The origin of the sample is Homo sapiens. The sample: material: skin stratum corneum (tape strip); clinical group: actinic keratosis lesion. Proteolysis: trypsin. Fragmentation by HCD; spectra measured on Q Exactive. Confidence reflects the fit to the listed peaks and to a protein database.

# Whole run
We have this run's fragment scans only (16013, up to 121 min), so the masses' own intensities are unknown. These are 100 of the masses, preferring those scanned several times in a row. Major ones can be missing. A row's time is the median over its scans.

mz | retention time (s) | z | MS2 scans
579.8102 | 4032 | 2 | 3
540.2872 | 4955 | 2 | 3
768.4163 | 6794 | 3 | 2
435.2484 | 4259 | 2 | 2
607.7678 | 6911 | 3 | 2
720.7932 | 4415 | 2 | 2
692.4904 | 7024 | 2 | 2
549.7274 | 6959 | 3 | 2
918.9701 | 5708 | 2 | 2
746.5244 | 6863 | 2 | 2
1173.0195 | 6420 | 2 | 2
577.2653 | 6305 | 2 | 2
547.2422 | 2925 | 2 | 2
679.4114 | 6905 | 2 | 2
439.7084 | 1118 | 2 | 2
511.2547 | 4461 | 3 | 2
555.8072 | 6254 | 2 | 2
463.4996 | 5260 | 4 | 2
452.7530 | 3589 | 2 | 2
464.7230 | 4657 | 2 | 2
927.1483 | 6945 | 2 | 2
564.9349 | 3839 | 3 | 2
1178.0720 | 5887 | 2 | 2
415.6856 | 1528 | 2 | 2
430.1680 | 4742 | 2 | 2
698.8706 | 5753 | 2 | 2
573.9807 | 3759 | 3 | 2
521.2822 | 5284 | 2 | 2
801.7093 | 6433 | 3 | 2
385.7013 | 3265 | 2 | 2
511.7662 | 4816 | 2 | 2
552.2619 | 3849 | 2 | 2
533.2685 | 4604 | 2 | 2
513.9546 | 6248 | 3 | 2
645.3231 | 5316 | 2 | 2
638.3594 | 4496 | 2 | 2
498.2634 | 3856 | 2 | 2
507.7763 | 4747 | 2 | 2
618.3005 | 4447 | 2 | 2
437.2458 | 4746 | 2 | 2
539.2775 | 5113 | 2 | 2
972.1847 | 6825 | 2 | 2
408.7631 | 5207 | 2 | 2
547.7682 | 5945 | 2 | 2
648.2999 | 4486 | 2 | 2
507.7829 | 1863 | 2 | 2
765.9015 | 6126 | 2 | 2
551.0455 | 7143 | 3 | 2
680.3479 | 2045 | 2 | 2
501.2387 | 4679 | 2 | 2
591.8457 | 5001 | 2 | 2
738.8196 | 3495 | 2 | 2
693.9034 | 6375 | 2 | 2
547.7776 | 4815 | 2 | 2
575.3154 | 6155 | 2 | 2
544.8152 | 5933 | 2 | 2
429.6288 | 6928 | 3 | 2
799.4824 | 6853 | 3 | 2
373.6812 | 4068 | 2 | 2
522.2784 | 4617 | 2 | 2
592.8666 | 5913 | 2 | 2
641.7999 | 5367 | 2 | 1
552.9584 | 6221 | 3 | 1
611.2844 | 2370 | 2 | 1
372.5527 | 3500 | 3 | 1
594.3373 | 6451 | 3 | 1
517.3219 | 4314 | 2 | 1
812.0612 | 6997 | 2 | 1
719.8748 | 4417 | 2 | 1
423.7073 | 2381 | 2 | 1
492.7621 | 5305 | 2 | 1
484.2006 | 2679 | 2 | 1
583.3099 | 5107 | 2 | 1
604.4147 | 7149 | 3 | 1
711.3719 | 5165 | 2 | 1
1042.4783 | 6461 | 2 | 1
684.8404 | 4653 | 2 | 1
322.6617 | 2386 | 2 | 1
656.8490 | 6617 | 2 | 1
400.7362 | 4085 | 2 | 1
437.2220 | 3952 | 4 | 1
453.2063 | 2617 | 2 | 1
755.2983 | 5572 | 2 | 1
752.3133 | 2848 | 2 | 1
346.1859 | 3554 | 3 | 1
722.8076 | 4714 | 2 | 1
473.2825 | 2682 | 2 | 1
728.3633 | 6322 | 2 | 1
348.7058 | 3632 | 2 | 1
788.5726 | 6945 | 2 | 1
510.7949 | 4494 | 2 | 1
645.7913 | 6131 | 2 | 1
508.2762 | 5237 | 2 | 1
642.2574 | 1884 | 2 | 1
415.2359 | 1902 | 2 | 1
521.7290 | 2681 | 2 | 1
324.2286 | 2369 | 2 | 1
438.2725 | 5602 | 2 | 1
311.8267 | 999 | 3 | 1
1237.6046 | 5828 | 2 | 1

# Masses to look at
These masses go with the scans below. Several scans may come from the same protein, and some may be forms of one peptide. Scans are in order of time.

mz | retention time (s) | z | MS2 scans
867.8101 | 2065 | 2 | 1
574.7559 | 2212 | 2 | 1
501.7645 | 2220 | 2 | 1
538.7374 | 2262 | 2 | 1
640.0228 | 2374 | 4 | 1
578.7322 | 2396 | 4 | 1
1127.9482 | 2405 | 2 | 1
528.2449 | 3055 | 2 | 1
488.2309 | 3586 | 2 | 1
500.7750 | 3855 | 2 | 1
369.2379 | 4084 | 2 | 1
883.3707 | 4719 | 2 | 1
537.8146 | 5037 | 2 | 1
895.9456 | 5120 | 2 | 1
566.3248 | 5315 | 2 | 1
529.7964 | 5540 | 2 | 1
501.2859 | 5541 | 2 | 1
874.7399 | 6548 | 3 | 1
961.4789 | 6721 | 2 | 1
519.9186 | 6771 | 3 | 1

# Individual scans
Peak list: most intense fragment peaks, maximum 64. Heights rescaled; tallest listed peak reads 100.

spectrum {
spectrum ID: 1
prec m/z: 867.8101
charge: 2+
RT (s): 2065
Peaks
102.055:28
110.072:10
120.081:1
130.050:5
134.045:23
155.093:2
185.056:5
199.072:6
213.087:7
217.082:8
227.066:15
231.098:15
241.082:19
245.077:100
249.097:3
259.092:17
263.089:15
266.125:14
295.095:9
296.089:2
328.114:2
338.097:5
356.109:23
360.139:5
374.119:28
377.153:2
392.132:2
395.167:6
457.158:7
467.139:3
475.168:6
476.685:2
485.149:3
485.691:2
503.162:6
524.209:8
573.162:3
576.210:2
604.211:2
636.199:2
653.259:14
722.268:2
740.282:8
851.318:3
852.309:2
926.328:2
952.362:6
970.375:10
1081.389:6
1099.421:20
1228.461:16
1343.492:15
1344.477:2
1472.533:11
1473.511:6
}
Assignments: 245.077 y(2)-H2O, 102.055 Imm-E, 374.119 y(3)-H2O, 134.045 y(1), 1099.421 b(9), 241.082 int. EE-H2O, 259.092 int. EE, 1228.461 b(10), 1343.492 b(11), 263.089 y(2), 231.098 int. ET, 653.259 b(5), 266.125 b(2), 1472.533 b(12), 110.072 Imm-H, 970.375 b(8), 217.082 int. ES, 524.209 b(4), 740.282 b(6), 213.087 int. ET-H2O, 475.168 int. EEES, 952.362 b(8)-H2O, 395.167 b(3), 503.162 int. EEDE, 199.072 int. ES-H2O, 360.139 int. ETE, 851.318 b(7)-H2O, 249.097 b(2)-NH3, 377.153 b(3)-H2O, 476.685 b(8)-H2O 2+, 485.691 b(8) 2+, 392.132 y(3), 722.268 b(6)-H2O, 852.309 b(7)-NH3, 636.199 y(5)
Best hit: HQEEESETEEDEED
Probability: 99%
From: Filaggrin-2 (FLG2, Q5D862)

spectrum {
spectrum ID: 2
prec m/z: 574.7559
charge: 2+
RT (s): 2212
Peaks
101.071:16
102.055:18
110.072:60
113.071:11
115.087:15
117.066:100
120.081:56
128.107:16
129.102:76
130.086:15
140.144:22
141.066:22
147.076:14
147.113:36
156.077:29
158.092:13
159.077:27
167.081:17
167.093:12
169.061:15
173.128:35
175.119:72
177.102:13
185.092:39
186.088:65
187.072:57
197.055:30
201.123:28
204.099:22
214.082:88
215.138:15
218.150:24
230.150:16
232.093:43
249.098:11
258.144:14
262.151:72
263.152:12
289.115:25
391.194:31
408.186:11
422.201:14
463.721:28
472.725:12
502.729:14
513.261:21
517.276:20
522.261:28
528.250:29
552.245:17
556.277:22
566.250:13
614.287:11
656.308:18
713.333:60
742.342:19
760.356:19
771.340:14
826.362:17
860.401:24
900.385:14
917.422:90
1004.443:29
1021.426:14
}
Assignments: 117.066 a(1), 917.422 y(8), 214.082 b(2)-H2O, 175.119 y(1), 262.151 y(2), 186.088 int. GQ, 110.072 Imm-H, 713.333 y(6), 120.081 Imm-F, 232.093 b(2), 391.194 y(3), 528.250 y(4), 1004.443 y(9), 289.115 b(3), 860.401 y(7), 204.099 a(2), 656.308 y(5), 102.055 Imm-E, 101.071 Imm-Q, 900.385 y(8)-NH3, 502.729 y(9) 2+, 566.250 p-NH3 2+, 158.092 y(1)-NH3
Best hit: [Carbamidomethyl]-SSGFGQHESR
Probability: 85%
From: Filaggrin-2 (FLG2, Q5D862)

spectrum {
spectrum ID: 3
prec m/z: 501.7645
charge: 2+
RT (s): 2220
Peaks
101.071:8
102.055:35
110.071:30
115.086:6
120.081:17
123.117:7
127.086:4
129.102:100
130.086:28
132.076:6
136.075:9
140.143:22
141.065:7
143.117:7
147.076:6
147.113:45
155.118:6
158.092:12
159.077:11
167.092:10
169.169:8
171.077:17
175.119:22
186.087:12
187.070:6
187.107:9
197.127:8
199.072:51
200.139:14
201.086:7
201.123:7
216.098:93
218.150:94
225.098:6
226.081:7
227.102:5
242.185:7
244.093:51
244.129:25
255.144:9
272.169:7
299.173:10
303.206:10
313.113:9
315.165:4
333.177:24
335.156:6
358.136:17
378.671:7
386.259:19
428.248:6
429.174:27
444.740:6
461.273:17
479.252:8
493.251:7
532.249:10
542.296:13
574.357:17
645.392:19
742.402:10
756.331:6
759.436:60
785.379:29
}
Assignments: 129.102 y(1)-H2O, 218.150 y(2), 216.098 a(2), 759.436 y(7), 244.093 b(2), 147.113 y(1), 102.055 Imm-E, 785.379 b(7), 130.086 y(1)-NH3, 429.174 b(4), 244.129 int. KD, 333.177 y(3), 645.392 y(6), 358.136 b(3), 461.273 y(4), 574.357 y(5), 200.139 y(2)-H2O, 158.092 int. NA-CO, 186.087 int. NA, 159.077 int. DA-CO, 299.173 int. NAL, 201.123 y(2)-NH3, 493.251 p-NH3 2+, 226.081 b(2)-H2O, 242.185 int. LK, 428.248 int. ALKD, 187.070 int. DA, 444.740 y(8) 2+, 315.165 y(3)-H2O
Best hit: [Carbamidomethyl]-GENALKDAK
Probability: 85%
From: Keratin, type II cytoskeletal 1 (KRT1, P04264) (or a close relative)

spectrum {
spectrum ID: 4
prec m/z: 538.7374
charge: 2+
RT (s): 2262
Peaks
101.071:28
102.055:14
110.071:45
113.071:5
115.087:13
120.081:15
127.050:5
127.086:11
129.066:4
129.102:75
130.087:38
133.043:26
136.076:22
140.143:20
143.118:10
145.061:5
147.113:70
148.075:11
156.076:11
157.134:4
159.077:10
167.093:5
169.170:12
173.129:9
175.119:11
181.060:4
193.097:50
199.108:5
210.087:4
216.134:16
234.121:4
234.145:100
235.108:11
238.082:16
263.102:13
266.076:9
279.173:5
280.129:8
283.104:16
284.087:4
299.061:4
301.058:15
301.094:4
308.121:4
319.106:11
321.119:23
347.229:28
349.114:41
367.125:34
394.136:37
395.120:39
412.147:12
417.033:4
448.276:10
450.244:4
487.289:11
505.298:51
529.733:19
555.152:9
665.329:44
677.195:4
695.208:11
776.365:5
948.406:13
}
Assignments: 234.145 y(2), 129.102 y(1)-H2O, 147.113 y(1), 505.298 y(5), 665.329 y(6), 395.120 b(4)-NH3, 130.087 y(1)-NH3, 394.136 b(4)-H2O, 347.229 y(3), 101.071 a(1), 133.043 Imm-C(cam), 529.733 p-H2O 2+, 216.134 y(2)-H2O, 283.104 b(3), 102.055 Imm-E, 948.406 y(9), 412.147 b(4), 487.289 y(5)-H2O, 319.106 int. C[Carbamidomethyl]GT, 159.077 int. GT, 448.276 y(4), 266.076 b(3)-NH3, 555.152 b(5)-NH3, 776.365 y(7)-H2O, 301.094 int. C[Carbamidomethyl]GT-H2O, 284.087 int. D[Dehydrated]GE
Best hit: QD[Dehydrated]GEC[Carbamidomethyl]GTLSK
Probability: 45%
Other contenders: QDGE[Dehydrated]C[Carbamidomethyl]GTLSK (45%)
From: Filaggrin-2 (FLG2, Q5D862)

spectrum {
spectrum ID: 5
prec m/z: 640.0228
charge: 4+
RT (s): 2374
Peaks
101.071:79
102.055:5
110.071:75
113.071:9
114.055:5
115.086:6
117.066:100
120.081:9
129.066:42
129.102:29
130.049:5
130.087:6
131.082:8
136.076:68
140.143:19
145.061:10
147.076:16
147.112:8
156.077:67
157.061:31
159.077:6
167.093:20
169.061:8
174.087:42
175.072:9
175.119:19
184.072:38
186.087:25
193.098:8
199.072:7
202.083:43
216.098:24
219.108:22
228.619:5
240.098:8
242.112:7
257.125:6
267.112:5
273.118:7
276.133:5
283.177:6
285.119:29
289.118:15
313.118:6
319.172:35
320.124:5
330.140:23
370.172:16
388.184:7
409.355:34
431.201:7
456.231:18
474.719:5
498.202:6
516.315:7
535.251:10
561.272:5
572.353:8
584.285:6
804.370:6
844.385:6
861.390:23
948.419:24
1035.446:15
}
Assignments: 117.066 a(1), 101.071 Imm-Q, 110.071 Imm-H, 136.076 Imm-Y, 202.083 b(2), 174.087 a(2), 184.072 b(2)-H2O, 319.172 y(3), 157.061 int. SS-H2O, 186.087 int. GQ, 216.098 int. QS, 948.419 y(9), 861.390 y(8), 330.140 b(3), 175.119 y(1), 456.231 y(4), 147.076 int. SS-CO, 1035.446 y(10), 145.061 b(1), 175.072 int. SS, 273.118 int. GQS, 431.201 y(8) 2+, 844.385 y(8)-NH3, 313.118 b(3)-NH3, 804.370 y(7), 584.285 y(5), 474.719 y(9) 2+, 228.619 y(4) 2+
Best hit: [Carbamidomethyl]-SGQSSYGQHSSGSSQSSGYGQHGSR
Probability: 40%
From: Filaggrin-2 (FLG2, Q5D862), if the peptide is right

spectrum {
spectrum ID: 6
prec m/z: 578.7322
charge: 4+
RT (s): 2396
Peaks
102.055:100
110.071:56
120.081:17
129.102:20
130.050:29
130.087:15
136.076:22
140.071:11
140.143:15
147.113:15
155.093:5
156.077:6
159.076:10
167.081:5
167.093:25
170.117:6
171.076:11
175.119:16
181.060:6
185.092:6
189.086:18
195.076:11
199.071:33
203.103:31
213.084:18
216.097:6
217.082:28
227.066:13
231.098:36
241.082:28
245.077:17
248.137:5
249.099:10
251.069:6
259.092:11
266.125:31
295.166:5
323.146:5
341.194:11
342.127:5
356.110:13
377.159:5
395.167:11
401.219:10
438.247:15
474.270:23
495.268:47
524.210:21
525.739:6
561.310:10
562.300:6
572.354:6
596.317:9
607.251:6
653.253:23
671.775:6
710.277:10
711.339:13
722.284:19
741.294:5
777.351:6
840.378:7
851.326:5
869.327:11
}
Compared with scan 1, this peptide measures about 577.29 Da heavier. Shared peaks include scan 1's b(2), b(3), b(4) and b(5). Shifted by that mass: scan 1's y(1) to 711.339 (y(6) here), y(2) to 840.378 (y(7) here).
Assignments: 102.055 Imm-E, 110.071 Imm-H, 495.268 y(4), 266.125 b(2), 653.253 b(5), 524.210 b(4), 129.102 y(1)-H2O, 147.113 y(1), 130.087 y(1)-NH3, 711.339 y(6), 869.327 b(7), 395.167 b(3), 341.194 y(2), 249.099 b(2)-NH3, 596.317 y(5), 840.378 y(7), 671.775 y(11) 2+, 607.251 y(10) 2+, 851.326 b(7)-H2O, 248.137 y(4) 2+, 377.159 b(3)-H2O
Best hit: HQEEESETEEDEEDTPGH[Carbamidomethyl]K
Probability: 75%
From: Filaggrin-2 (FLG2, Q5D862), if the peptide is right

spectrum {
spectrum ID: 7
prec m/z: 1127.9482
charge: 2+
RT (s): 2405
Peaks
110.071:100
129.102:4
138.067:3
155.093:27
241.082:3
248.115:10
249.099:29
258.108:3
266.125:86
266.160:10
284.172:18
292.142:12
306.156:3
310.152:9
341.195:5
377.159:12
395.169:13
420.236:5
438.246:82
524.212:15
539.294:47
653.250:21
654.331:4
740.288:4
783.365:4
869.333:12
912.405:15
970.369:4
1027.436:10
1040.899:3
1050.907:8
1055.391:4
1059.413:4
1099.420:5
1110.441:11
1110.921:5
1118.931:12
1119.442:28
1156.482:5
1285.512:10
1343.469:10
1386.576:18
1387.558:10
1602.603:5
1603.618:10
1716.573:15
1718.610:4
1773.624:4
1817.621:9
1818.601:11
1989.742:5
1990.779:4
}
Compared with scan 1, this peptide measures about 520.28 Da heavier. Recurring here: scan 1's b(2), b(3), b(4), b(5), b(6), b(8), b(9) and b(11). Moved by the same mass: scan 1's y(1) to 654.331 (y(6) here), y(2) to 783.365 (y(7) here), y(3) to 912.405 (y(8) here), y(5) to 1156.482 (y(10) here).
Assignments: 110.071 Imm-H, 266.125 b(2), 438.246 y(4), 539.294 y(5), 249.099 b(2)-NH3, 1119.442 p-NH3 2+, 653.250 b(5), 284.172 y(2), 1386.576 y(12), 1716.573 b(14), 524.212 b(4), 912.405 y(8), 395.169 b(3), 1118.931 p-H2O 2+, 292.142 int. PGH, 377.159 b(3)-H2O, 869.333 b(7), 248.115 b(2)-H2O, 1343.469 b(11), 266.160 y(2)-H2O, 1027.436 y(9), 1285.512 y(11), 1817.621 b(15), 1050.907 y(18)-NH3 2+, 1099.420 b(9), 1989.742 y(17), 420.236 y(4)-H2O, 341.195 y(3), 1156.482 y(10), 783.365 y(7), 1059.413 y(18) 2+, 970.369 b(8), 740.288 b(6), 129.102 y(1)-H2O, 654.331 y(6), 258.108 int. QE
Best hit: HQEEESETEEDEEDTPGHK
Probability: 99%
From: Filaggrin-2 (FLG2, Q5D862)

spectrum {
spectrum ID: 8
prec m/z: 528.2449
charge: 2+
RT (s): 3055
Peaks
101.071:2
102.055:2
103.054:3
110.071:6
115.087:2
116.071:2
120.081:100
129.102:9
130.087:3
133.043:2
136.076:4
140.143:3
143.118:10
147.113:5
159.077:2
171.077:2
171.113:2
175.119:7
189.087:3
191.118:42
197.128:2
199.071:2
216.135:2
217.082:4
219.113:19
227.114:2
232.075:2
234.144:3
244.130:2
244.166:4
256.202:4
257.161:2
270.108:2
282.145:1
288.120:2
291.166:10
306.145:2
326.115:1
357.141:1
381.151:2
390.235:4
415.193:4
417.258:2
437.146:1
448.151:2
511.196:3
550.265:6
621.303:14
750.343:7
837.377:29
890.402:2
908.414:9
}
Assignments: 120.081 Imm-F, 191.118 a(2), 837.377 y(8), 219.113 b(2), 621.303 y(6), 291.166 y(3), 908.414 y(9), 129.102 y(1)-H2O, 750.343 y(7), 550.265 y(5), 147.113 y(1), 217.082 int. SE, 390.235 y(4), 189.087 int. SE-CO, 234.144 y(2), 130.087 y(1)-NH3, 270.108 int. ASE-H2O, 102.055 Imm-E, 288.120 int. ASE, 199.071 int. SE-H2O, 448.151 int. SEAC[Carbamidomethyl], 244.130 int. VGS, 133.043 Imm-C(cam), 306.145 b(3), 890.402 y(9)-H2O, 159.077 int. AS, 232.075 int. AC[Carbamidomethyl], 216.135 y(2)-H2O
Best hit: FASEAC[Carbamidomethyl]VGSK
Probability: 99%
From: Lysosomal acid glucosylceramidase (GBA1, P04062)

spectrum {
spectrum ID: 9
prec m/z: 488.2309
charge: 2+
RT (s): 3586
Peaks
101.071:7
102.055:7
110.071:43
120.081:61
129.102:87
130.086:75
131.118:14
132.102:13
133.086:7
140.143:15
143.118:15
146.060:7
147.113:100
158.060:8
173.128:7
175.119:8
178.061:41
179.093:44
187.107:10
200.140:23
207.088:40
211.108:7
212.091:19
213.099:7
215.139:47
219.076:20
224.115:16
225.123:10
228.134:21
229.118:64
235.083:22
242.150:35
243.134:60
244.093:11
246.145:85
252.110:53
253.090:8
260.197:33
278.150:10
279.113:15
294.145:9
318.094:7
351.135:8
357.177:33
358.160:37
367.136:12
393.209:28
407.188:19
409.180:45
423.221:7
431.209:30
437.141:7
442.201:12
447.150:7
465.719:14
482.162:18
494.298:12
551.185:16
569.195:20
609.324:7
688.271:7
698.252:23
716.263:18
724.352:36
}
Assignments: 147.113 y(1), 129.102 y(1)-H2O, 130.086 y(1)-NH3, 120.081 Imm-F, 252.110 b(2), 110.071 Imm-H, 724.352 y(6), 260.197 y(2), 431.209 y(7) 2+, 698.252 b(6)-H2O, 569.195 b(5), 482.162 b(4), 716.263 b(6), 551.185 b(5)-H2O, 224.115 a(2), 367.136 b(3), 494.298 y(4), 318.094 int. DDS, 688.271 a(6), 609.324 y(5)
Best hit: [Carbamidomethyl]-GHDDSFLK
Probability: 75%
Other contenders: GH[Carbamidomethyl]DDSFLK (10%)
From: Alpha-2-macroglobulin-like protein 1 (A2ML1, A8K2U0)

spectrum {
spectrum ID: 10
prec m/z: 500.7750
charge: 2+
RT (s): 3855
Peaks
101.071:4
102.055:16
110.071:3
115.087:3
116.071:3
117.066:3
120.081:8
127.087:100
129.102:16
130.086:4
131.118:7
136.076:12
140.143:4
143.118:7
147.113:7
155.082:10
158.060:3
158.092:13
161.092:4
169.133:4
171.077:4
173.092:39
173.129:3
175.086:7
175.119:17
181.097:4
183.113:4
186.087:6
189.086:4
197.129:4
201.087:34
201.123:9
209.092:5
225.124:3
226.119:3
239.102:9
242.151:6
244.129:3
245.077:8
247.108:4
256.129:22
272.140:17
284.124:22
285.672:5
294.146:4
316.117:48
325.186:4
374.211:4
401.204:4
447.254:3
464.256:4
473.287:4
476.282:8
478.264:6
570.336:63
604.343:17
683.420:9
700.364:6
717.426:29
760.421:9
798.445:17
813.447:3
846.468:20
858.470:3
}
Assignments: 570.336 y(5), 316.117 b(3), 173.092 a(2), 201.087 b(2), 175.119 y(1), 798.445 y(7), 102.055 Imm-E, 158.092 y(1)-NH3, 683.420 y(6), 285.672 y(5) 2+, 325.186 int. PVQ, 101.071 Imm-Q, 473.287 y(4), 374.211 y(3)
Best hit: AEDLPVQAR with an M+2 precursor
Probability: 90%
From: Phospholipase B1, membrane-associated (PLB1, Q6P1J6)

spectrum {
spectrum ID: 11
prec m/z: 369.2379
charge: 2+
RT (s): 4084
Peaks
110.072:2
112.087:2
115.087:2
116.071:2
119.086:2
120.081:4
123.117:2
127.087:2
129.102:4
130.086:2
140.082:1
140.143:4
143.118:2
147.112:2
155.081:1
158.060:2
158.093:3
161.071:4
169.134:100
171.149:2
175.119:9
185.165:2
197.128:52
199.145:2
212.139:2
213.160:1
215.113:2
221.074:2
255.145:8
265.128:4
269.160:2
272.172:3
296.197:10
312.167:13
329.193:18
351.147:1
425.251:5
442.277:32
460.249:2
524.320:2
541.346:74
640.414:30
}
Assignments: 169.134 a(2), 541.346 y(5), 197.128 b(2), 442.277 y(4), 640.414 y(6), 329.193 y(3), 312.167 y(3)-NH3, 296.197 b(3), 175.119 y(1), 255.145 y(2)-NH3, 425.251 y(4)-NH3, 272.172 y(2), 158.093 y(1)-NH3, 185.165 int. VL-CO, 171.149 int. VV-CO, 524.320 y(5)-NH3, 127.087 int. GP-CO, 112.087 Imm-R-NH3, 199.145 int. VV, 155.081 int. GP, 213.160 int. VL
Best hit: PVVLGPR
Probability: 99%
From: Kallikrein-10 (KLK10, O43240)

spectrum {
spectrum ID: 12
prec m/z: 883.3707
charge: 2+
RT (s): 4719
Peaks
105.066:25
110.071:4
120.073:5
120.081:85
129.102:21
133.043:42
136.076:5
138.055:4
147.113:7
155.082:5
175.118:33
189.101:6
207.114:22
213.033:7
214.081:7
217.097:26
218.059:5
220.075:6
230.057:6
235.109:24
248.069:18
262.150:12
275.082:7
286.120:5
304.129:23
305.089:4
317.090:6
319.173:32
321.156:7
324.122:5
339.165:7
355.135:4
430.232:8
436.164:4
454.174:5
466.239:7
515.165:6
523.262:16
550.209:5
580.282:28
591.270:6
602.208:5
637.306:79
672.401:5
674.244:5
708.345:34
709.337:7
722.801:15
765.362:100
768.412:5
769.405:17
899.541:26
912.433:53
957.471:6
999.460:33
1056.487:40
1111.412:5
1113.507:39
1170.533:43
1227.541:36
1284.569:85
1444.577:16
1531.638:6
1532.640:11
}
Assignments: 765.362 y(9), 120.081 Imm-F, 1284.569 y(16), 637.306 y(7), 912.433 y(10), 1170.533 y(14), 133.043 Imm-C(cam), 1056.487 y(12), 1113.507 y(13), 1227.541 y(15), 708.345 y(8), 175.118 y(1), 999.460 y(11), 319.173 y(3), 580.282 y(6), 217.097 b(2)-H2O, 235.109 b(2), 304.129 b(3)-H2O, 207.114 a(2), 248.069 int. SC[Carbamidomethyl], 523.262 y(5), 722.801 y(17) 2+, 262.150 y(2), 275.082 int. C[Carbamidomethyl]GG, 466.239 y(4), 220.075 int. SC[Carbamidomethyl]-CO, 1531.638 y(18), 230.057 int. SC[Carbamidomethyl]-H2O, 1111.412 b(13)-H2O, 218.059 int. C[Carbamidomethyl]G, 305.089 int. SC[Carbamidomethyl]G
Best hit: FSSC[Carbamidomethyl]GGGGGSFGAGGGFGSR
Probability: 99%
From: Keratin, type II cytoskeletal 1 (KRT1, P04264) (or a close relative)

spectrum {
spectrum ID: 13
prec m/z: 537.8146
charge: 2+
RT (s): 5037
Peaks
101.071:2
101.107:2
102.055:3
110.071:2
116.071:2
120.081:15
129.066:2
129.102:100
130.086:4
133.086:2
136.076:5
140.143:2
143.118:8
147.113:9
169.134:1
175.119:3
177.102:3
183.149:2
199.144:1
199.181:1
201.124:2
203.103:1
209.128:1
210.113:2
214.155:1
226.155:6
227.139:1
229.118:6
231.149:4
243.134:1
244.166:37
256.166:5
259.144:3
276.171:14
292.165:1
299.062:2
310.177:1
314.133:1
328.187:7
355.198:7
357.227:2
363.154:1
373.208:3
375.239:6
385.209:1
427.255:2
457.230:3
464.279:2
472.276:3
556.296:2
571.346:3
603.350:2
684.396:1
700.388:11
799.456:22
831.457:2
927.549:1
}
Assignments: 129.102 y(1)-H2O, 244.166 y(2), 799.456 y(7), 120.081 Imm-F, 276.171 b(2), 700.388 y(6), 147.113 y(1), 355.198 y(3)-H2O, 328.187 int. VEV, 375.239 b(3), 229.118 int. VE, 226.155 y(2)-H2O, 130.086 y(1)-NH3, 373.208 y(3), 571.346 y(5), 457.230 int. EVVE, 472.276 y(4), 102.055 Imm-E, 259.144 b(2)-NH3, 201.124 int. VE-CO, 357.227 b(3)-H2O, 427.255 int. VEVV, 464.279 y(8) 2+, 603.350 b(5), 831.457 b(7), 101.107 Imm-K, 310.177 int. VEV-H2O, 227.139 y(2)-NH3, 927.549 y(8), 199.144 int. VV
Best hit: FKVEVVEPK
Probability: 99%
From: Alpha-2-macroglobulin-like protein 1 (A2ML1, A8K2U0)

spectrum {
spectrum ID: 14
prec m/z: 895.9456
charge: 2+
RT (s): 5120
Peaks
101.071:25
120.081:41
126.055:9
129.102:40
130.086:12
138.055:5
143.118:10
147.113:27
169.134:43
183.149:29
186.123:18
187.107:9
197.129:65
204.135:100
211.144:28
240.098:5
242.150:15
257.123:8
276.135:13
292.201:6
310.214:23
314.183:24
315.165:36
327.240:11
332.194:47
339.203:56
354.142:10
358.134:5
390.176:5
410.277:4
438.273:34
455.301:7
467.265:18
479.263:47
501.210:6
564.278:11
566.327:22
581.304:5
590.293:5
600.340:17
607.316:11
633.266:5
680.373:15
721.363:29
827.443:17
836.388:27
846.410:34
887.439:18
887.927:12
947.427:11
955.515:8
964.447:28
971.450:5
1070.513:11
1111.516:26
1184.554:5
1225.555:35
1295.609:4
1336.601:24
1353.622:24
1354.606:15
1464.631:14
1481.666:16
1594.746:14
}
Assignments: 204.135 y(2), 197.129 b(2), 339.203 int. PLQ, 479.263 y(4), 332.194 y(3), 169.134 a(2), 120.081 Imm-F, 129.102 y(1)-H2O, 315.165 y(3)-NH3, 1225.555 y(10), 846.410 y(14) 2+, 438.273 b(4), 721.363 y(6), 183.149 int. PL-CO, 964.447 y(8), 211.144 int. PL, 836.388 y(7), 147.113 y(1), 1111.516 y(9), 101.071 Imm-Q, 1353.622 y(11), 314.183 y(3)-H2O, 1336.601 y(11)-NH3, 310.214 b(3), 566.327 b(5), 887.439 p-NH3 2+, 186.123 y(2)-H2O, 467.265 int. PLQQ, 827.443 b(7), 1481.666 y(12), 680.373 b(6), 242.150 int. LQ, 1594.746 y(13), 1464.631 y(12)-NH3, 276.135 int. FQ, 130.086 y(1)-NH3, 607.316 y(5), 1070.513 b(9), 947.427 y(8)-NH3, 187.107 y(2)-NH3, 955.515 b(8), 257.123 int. QQ, 292.201 b(3)-H2O, 1184.554 b(10), 581.304 int. PLQQN, 358.134 int. QDN, 590.293 y(5)-NH3, 390.176 int. QNF, 410.277 a(4), 1295.609 b(11)-NH3
Best hit: VPLQQNFQDNQFQGK
Probability: 99%
From: Neutrophil gelatinase-associated lipocalin (LCN2, P80188)

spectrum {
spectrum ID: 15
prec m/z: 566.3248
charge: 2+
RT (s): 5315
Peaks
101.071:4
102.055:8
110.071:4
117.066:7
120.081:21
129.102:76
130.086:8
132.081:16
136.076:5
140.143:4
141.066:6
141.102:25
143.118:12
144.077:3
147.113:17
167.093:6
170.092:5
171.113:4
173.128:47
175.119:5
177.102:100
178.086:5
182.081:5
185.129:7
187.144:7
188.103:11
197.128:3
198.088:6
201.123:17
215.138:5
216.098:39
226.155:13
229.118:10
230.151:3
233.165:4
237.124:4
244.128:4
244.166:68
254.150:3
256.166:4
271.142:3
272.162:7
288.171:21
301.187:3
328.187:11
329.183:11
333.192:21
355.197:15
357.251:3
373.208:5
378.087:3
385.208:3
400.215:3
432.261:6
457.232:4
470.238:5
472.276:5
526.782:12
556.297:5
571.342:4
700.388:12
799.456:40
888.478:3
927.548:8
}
Relative to scan 13, this peptide measures about 57.02 Da heavier. Shared peaks include that scan's y(1), y(2), y(3), y(4), y(5), y(6), y(7) and y(8). Moved by the same mass: that scan's b(2) to 333.192, b(3) to 432.261, b(7) to 888.478.
Assignments: 177.102 a(1), 129.102 y(1)-H2O, 244.166 y(2), 799.456 y(7), 333.192 b(2), 120.081 Imm-F, 201.123 int. VE-CO, 147.113 y(1), 355.197 y(3)-H2O, 226.155 y(2)-H2O, 700.388 y(6), 328.187 int. VEV, 229.118 int. VE, 927.548 y(8), 102.055 Imm-E, 130.086 y(1)-NH3, 432.261 b(3), 373.208 y(3), 472.276 y(4), 571.342 y(5), 457.232 int. EVVE, 888.478 b(7)
Best hit: [Carbamidomethyl]-FKVEVVEPK
Probability: 90%
From: Alpha-2-macroglobulin-like protein 1 (A2ML1, A8K2U0)

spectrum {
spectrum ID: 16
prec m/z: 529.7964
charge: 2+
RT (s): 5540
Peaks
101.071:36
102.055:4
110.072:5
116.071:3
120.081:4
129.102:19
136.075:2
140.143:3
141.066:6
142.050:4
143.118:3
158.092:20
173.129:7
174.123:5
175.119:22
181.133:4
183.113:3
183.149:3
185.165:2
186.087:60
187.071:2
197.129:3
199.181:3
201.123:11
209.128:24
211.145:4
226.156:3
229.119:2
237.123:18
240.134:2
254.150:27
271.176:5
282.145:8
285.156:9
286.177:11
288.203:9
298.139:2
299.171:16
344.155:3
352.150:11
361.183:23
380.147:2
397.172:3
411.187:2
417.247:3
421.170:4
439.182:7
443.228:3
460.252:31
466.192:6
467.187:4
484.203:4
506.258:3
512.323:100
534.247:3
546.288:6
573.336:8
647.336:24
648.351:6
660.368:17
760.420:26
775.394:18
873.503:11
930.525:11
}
Assignments: 186.087 b(2), 101.071 a(1), 760.420 y(6), 647.336 y(5), 175.119 y(1), 158.092 a(2), 299.171 b(3), 930.525 y(8), 873.503 y(7), 288.203 y(2), 546.288 y(4), 271.176 a(3), 102.055 Imm-E, 417.247 y(3)
Best hit: [Carbamidomethyl]-AGLLTEEIR
Probability: 85%
From: Alpha-2-macroglobulin-like protein 1 (A2ML1, A8K2U0)

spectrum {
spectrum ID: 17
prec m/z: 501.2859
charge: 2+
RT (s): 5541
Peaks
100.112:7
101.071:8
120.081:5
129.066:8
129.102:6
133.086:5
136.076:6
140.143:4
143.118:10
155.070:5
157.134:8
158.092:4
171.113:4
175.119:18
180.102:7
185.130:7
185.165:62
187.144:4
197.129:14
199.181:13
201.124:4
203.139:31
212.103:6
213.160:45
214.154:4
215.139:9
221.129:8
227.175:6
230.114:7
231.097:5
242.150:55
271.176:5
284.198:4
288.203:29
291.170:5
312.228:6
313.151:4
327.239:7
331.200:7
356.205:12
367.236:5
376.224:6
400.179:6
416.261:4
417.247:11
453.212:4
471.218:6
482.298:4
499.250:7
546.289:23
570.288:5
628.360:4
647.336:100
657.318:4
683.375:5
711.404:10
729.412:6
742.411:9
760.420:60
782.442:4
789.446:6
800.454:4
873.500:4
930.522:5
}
Against scan 16, this peptide measures about 57.02 Da lighter. The peaks in common include that scan's y(1), y(2), y(3), y(4), y(5), y(6), y(7) and y(8). Moved by the same mass: scan 16's b(2) to 129.066, b(3) to 242.150.
Assignments: 647.336 y(5), 760.420 y(6), 242.150 b(3), 288.203 y(2), 546.289 y(4), 175.119 y(1), 197.129 int. LT-H2O, 199.181 int. LL-CO, 417.247 y(3), 143.118 int. GL-CO, 742.411 y(6)-H2O, 215.139 int. LT, 101.071 a(2), 129.066 b(2), 227.175 int. LL, 930.522 y(8), 271.176 y(2)-NH3, 231.097 int. TE, 284.198 int. GLL, 158.092 y(1)-NH3, 171.113 int. GL, 187.144 int. LT-CO, 214.154 a(3), 873.500 y(7)
Best hit: AGLLTEEIR
Probability: 99%
From: Alpha-2-macroglobulin-like protein 1 (A2ML1, A8K2U0)

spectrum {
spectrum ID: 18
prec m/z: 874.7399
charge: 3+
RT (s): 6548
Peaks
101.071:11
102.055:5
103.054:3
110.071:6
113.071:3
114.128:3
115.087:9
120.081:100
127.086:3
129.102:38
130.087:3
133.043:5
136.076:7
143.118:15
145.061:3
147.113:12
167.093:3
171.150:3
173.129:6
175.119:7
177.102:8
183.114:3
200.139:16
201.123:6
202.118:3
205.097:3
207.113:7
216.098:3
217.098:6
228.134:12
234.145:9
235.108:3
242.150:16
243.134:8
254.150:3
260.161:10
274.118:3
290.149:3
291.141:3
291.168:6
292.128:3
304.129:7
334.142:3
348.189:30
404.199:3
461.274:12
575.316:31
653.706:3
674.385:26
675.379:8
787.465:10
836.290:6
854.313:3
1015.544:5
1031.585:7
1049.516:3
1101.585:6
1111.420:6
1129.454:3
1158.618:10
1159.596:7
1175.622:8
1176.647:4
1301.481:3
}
Assignments: 120.081 Imm-F, 129.102 y(1)-H2O, 575.316 y(6), 348.189 y(4), 674.385 y(7), 200.139 int. NL-CO, 147.113 y(1), 461.274 y(5), 228.134 int. NL, 787.465 y(8), 1158.618 y(12)-NH3, 234.145 y(2), 177.102 int. FG-CO, 1031.585 y(10), 304.129 b(3)-H2O, 207.113 a(2), 201.123 int. SL, 291.168 y(3), 217.098 b(2)-H2O, 1101.585 y(11)-NH3, 173.129 int. SL-CO, 836.290 b(10)-H2O, 1111.420 b(13)-H2O, 133.043 Imm-C(cam), 235.108 b(2), 292.128 int. GSF, 130.087 y(1)-NH3, 145.061 int. GS, 183.114 int. SL-H2O, 274.118 int. GSF-H2O, 205.097 int. FG, 854.313 b(10)
Best hit: FSSC[Carbamidomethyl]GGGGGSFGAGGGFGSR[Deamidated]SLVNLGGSK
Probability: 85%
From: Keratin, type II cytoskeletal 1 (KRT1, P04264) (or a close relative)

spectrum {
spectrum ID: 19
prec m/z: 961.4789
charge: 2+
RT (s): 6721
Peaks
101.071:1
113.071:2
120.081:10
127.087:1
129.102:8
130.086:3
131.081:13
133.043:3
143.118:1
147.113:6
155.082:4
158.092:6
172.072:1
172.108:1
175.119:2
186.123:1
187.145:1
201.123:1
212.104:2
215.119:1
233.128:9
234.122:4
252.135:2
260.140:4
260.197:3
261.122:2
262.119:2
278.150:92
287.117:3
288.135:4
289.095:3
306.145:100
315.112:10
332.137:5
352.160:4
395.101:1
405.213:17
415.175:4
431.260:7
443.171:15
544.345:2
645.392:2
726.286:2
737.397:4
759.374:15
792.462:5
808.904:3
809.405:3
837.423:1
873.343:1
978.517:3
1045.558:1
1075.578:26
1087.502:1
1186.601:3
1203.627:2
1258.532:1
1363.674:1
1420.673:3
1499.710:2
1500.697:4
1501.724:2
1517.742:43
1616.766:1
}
Assignments: no assignments
Best hit: none found

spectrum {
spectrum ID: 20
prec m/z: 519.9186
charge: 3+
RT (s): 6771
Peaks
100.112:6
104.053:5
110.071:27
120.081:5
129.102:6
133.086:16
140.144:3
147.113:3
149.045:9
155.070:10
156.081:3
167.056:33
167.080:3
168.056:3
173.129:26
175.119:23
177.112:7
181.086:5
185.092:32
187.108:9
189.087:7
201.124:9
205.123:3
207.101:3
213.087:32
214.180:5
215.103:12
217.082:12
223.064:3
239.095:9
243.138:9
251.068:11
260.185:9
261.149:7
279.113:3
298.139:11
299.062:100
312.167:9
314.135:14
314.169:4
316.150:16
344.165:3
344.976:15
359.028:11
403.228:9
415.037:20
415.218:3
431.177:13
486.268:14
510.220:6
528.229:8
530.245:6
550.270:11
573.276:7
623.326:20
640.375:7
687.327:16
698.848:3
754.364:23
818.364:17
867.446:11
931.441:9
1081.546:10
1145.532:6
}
Assignments: 185.092 a(2), 213.087 b(2), 110.071 Imm-H, 175.119 y(1), 754.364 y(6)-CH4SO, 623.326 y(5)-CH4SO, 818.364 y(6), 316.150 int. DTV, 687.327 y(5), 314.135 b(3), 486.268 y(4)-CH4SO, 431.177 int. DTVD, 867.446 y(7)-CH4SO, 550.270 y(4), 298.139 int. DTV-H2O, 1081.546 y(9)-CH4SO, 403.228 y(3), 931.441 y(7), 312.167 y(5)-CH4SO 2+, 528.229 b(5), 573.276 y(9) 2+, 510.220 b(5)-H2O, 104.053 Imm-M, 314.169 int. VDV, 344.165 y(5) 2+, 415.218 int. TVDV
Best hit: PDTVDVIMHM[Oxidation]LDR
Probability: 99%
From: Filaggrin-2 (FLG2, Q5D862)

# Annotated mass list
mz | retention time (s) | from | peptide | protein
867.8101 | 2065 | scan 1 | HQEEESETEEDEED | FLG2
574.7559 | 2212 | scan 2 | [Carbamidomethyl]-SSGFGQHESR | FLG2
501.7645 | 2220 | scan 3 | [Carbamidomethyl]-GENALKDAK | KRT1 (or a close relative)
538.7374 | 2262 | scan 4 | QD[Dehydrated]GEC[Carbamidomethyl]GTLSK (site uncertain) | FLG2
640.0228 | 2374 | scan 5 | [Carbamidomethyl]-SGQSSYGQHSSGSSQSSGYGQHGSR (only a guess) | FLG2, if the peptide is right
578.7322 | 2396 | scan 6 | HQEEESETEEDEEDTPGH[Carbamidomethyl]K (uncertain) | FLG2, if the peptide is right
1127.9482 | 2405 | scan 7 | HQEEESETEEDEEDTPGHK | FLG2
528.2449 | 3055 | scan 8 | FASEAC[Carbamidomethyl]VGSK | GBA1
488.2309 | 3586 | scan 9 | [Carbamidomethyl]-GHDDSFLK (site uncertain) | A2ML1
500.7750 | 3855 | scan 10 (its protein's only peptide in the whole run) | AEDLPVQAR with an M+2 precursor | PLB1 (rests on one peptide)
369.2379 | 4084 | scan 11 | PVVLGPR | KLK10
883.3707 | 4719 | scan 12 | FSSC[Carbamidomethyl]GGGGGSFGAGGGFGSR | KRT1 (or a close relative)
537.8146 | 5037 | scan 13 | FKVEVVEPK | A2ML1
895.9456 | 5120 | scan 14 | VPLQQNFQDNQFQGK | LCN2
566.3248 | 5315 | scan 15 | [Carbamidomethyl]-FKVEVVEPK | A2ML1
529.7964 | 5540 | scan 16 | [Carbamidomethyl]-AGLLTEEIR | A2ML1
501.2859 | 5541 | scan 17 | AGLLTEEIR | A2ML1
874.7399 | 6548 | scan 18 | FSSC[Carbamidomethyl]GGGGGSFGAGGGFGSR[Deamidated]SLVNLGGSK | KRT1 (or a close relative)
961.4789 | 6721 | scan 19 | unassigned | -
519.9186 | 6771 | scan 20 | PDTVDVIMHM[Oxidation]LDR | FLG2

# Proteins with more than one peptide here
- Scans 1, 2, 4, 7 and 20: 5 peptides of Filaggrin-2 (FLG2, Q5D862). These scans cover residues 21-30, 51-63, 108-126 and 528-537 of its 2391 residues. Scans 5 and 6 may belong here too.
- Scans 3, 12 and 18: 3 peptides of Keratin, type II cytoskeletal 1 (KRT1, P04264). These scans cover residues 46-74 and 433-441 of its 644 residues.
- Scans 9, 13, 15, 16 and 17: 3 peptides of Alpha-2-macroglobulin-like protein 1 (A2ML1, A8K2U0). These scans cover residues 219-227, 365-372 and 991-999 of its 1454 residues.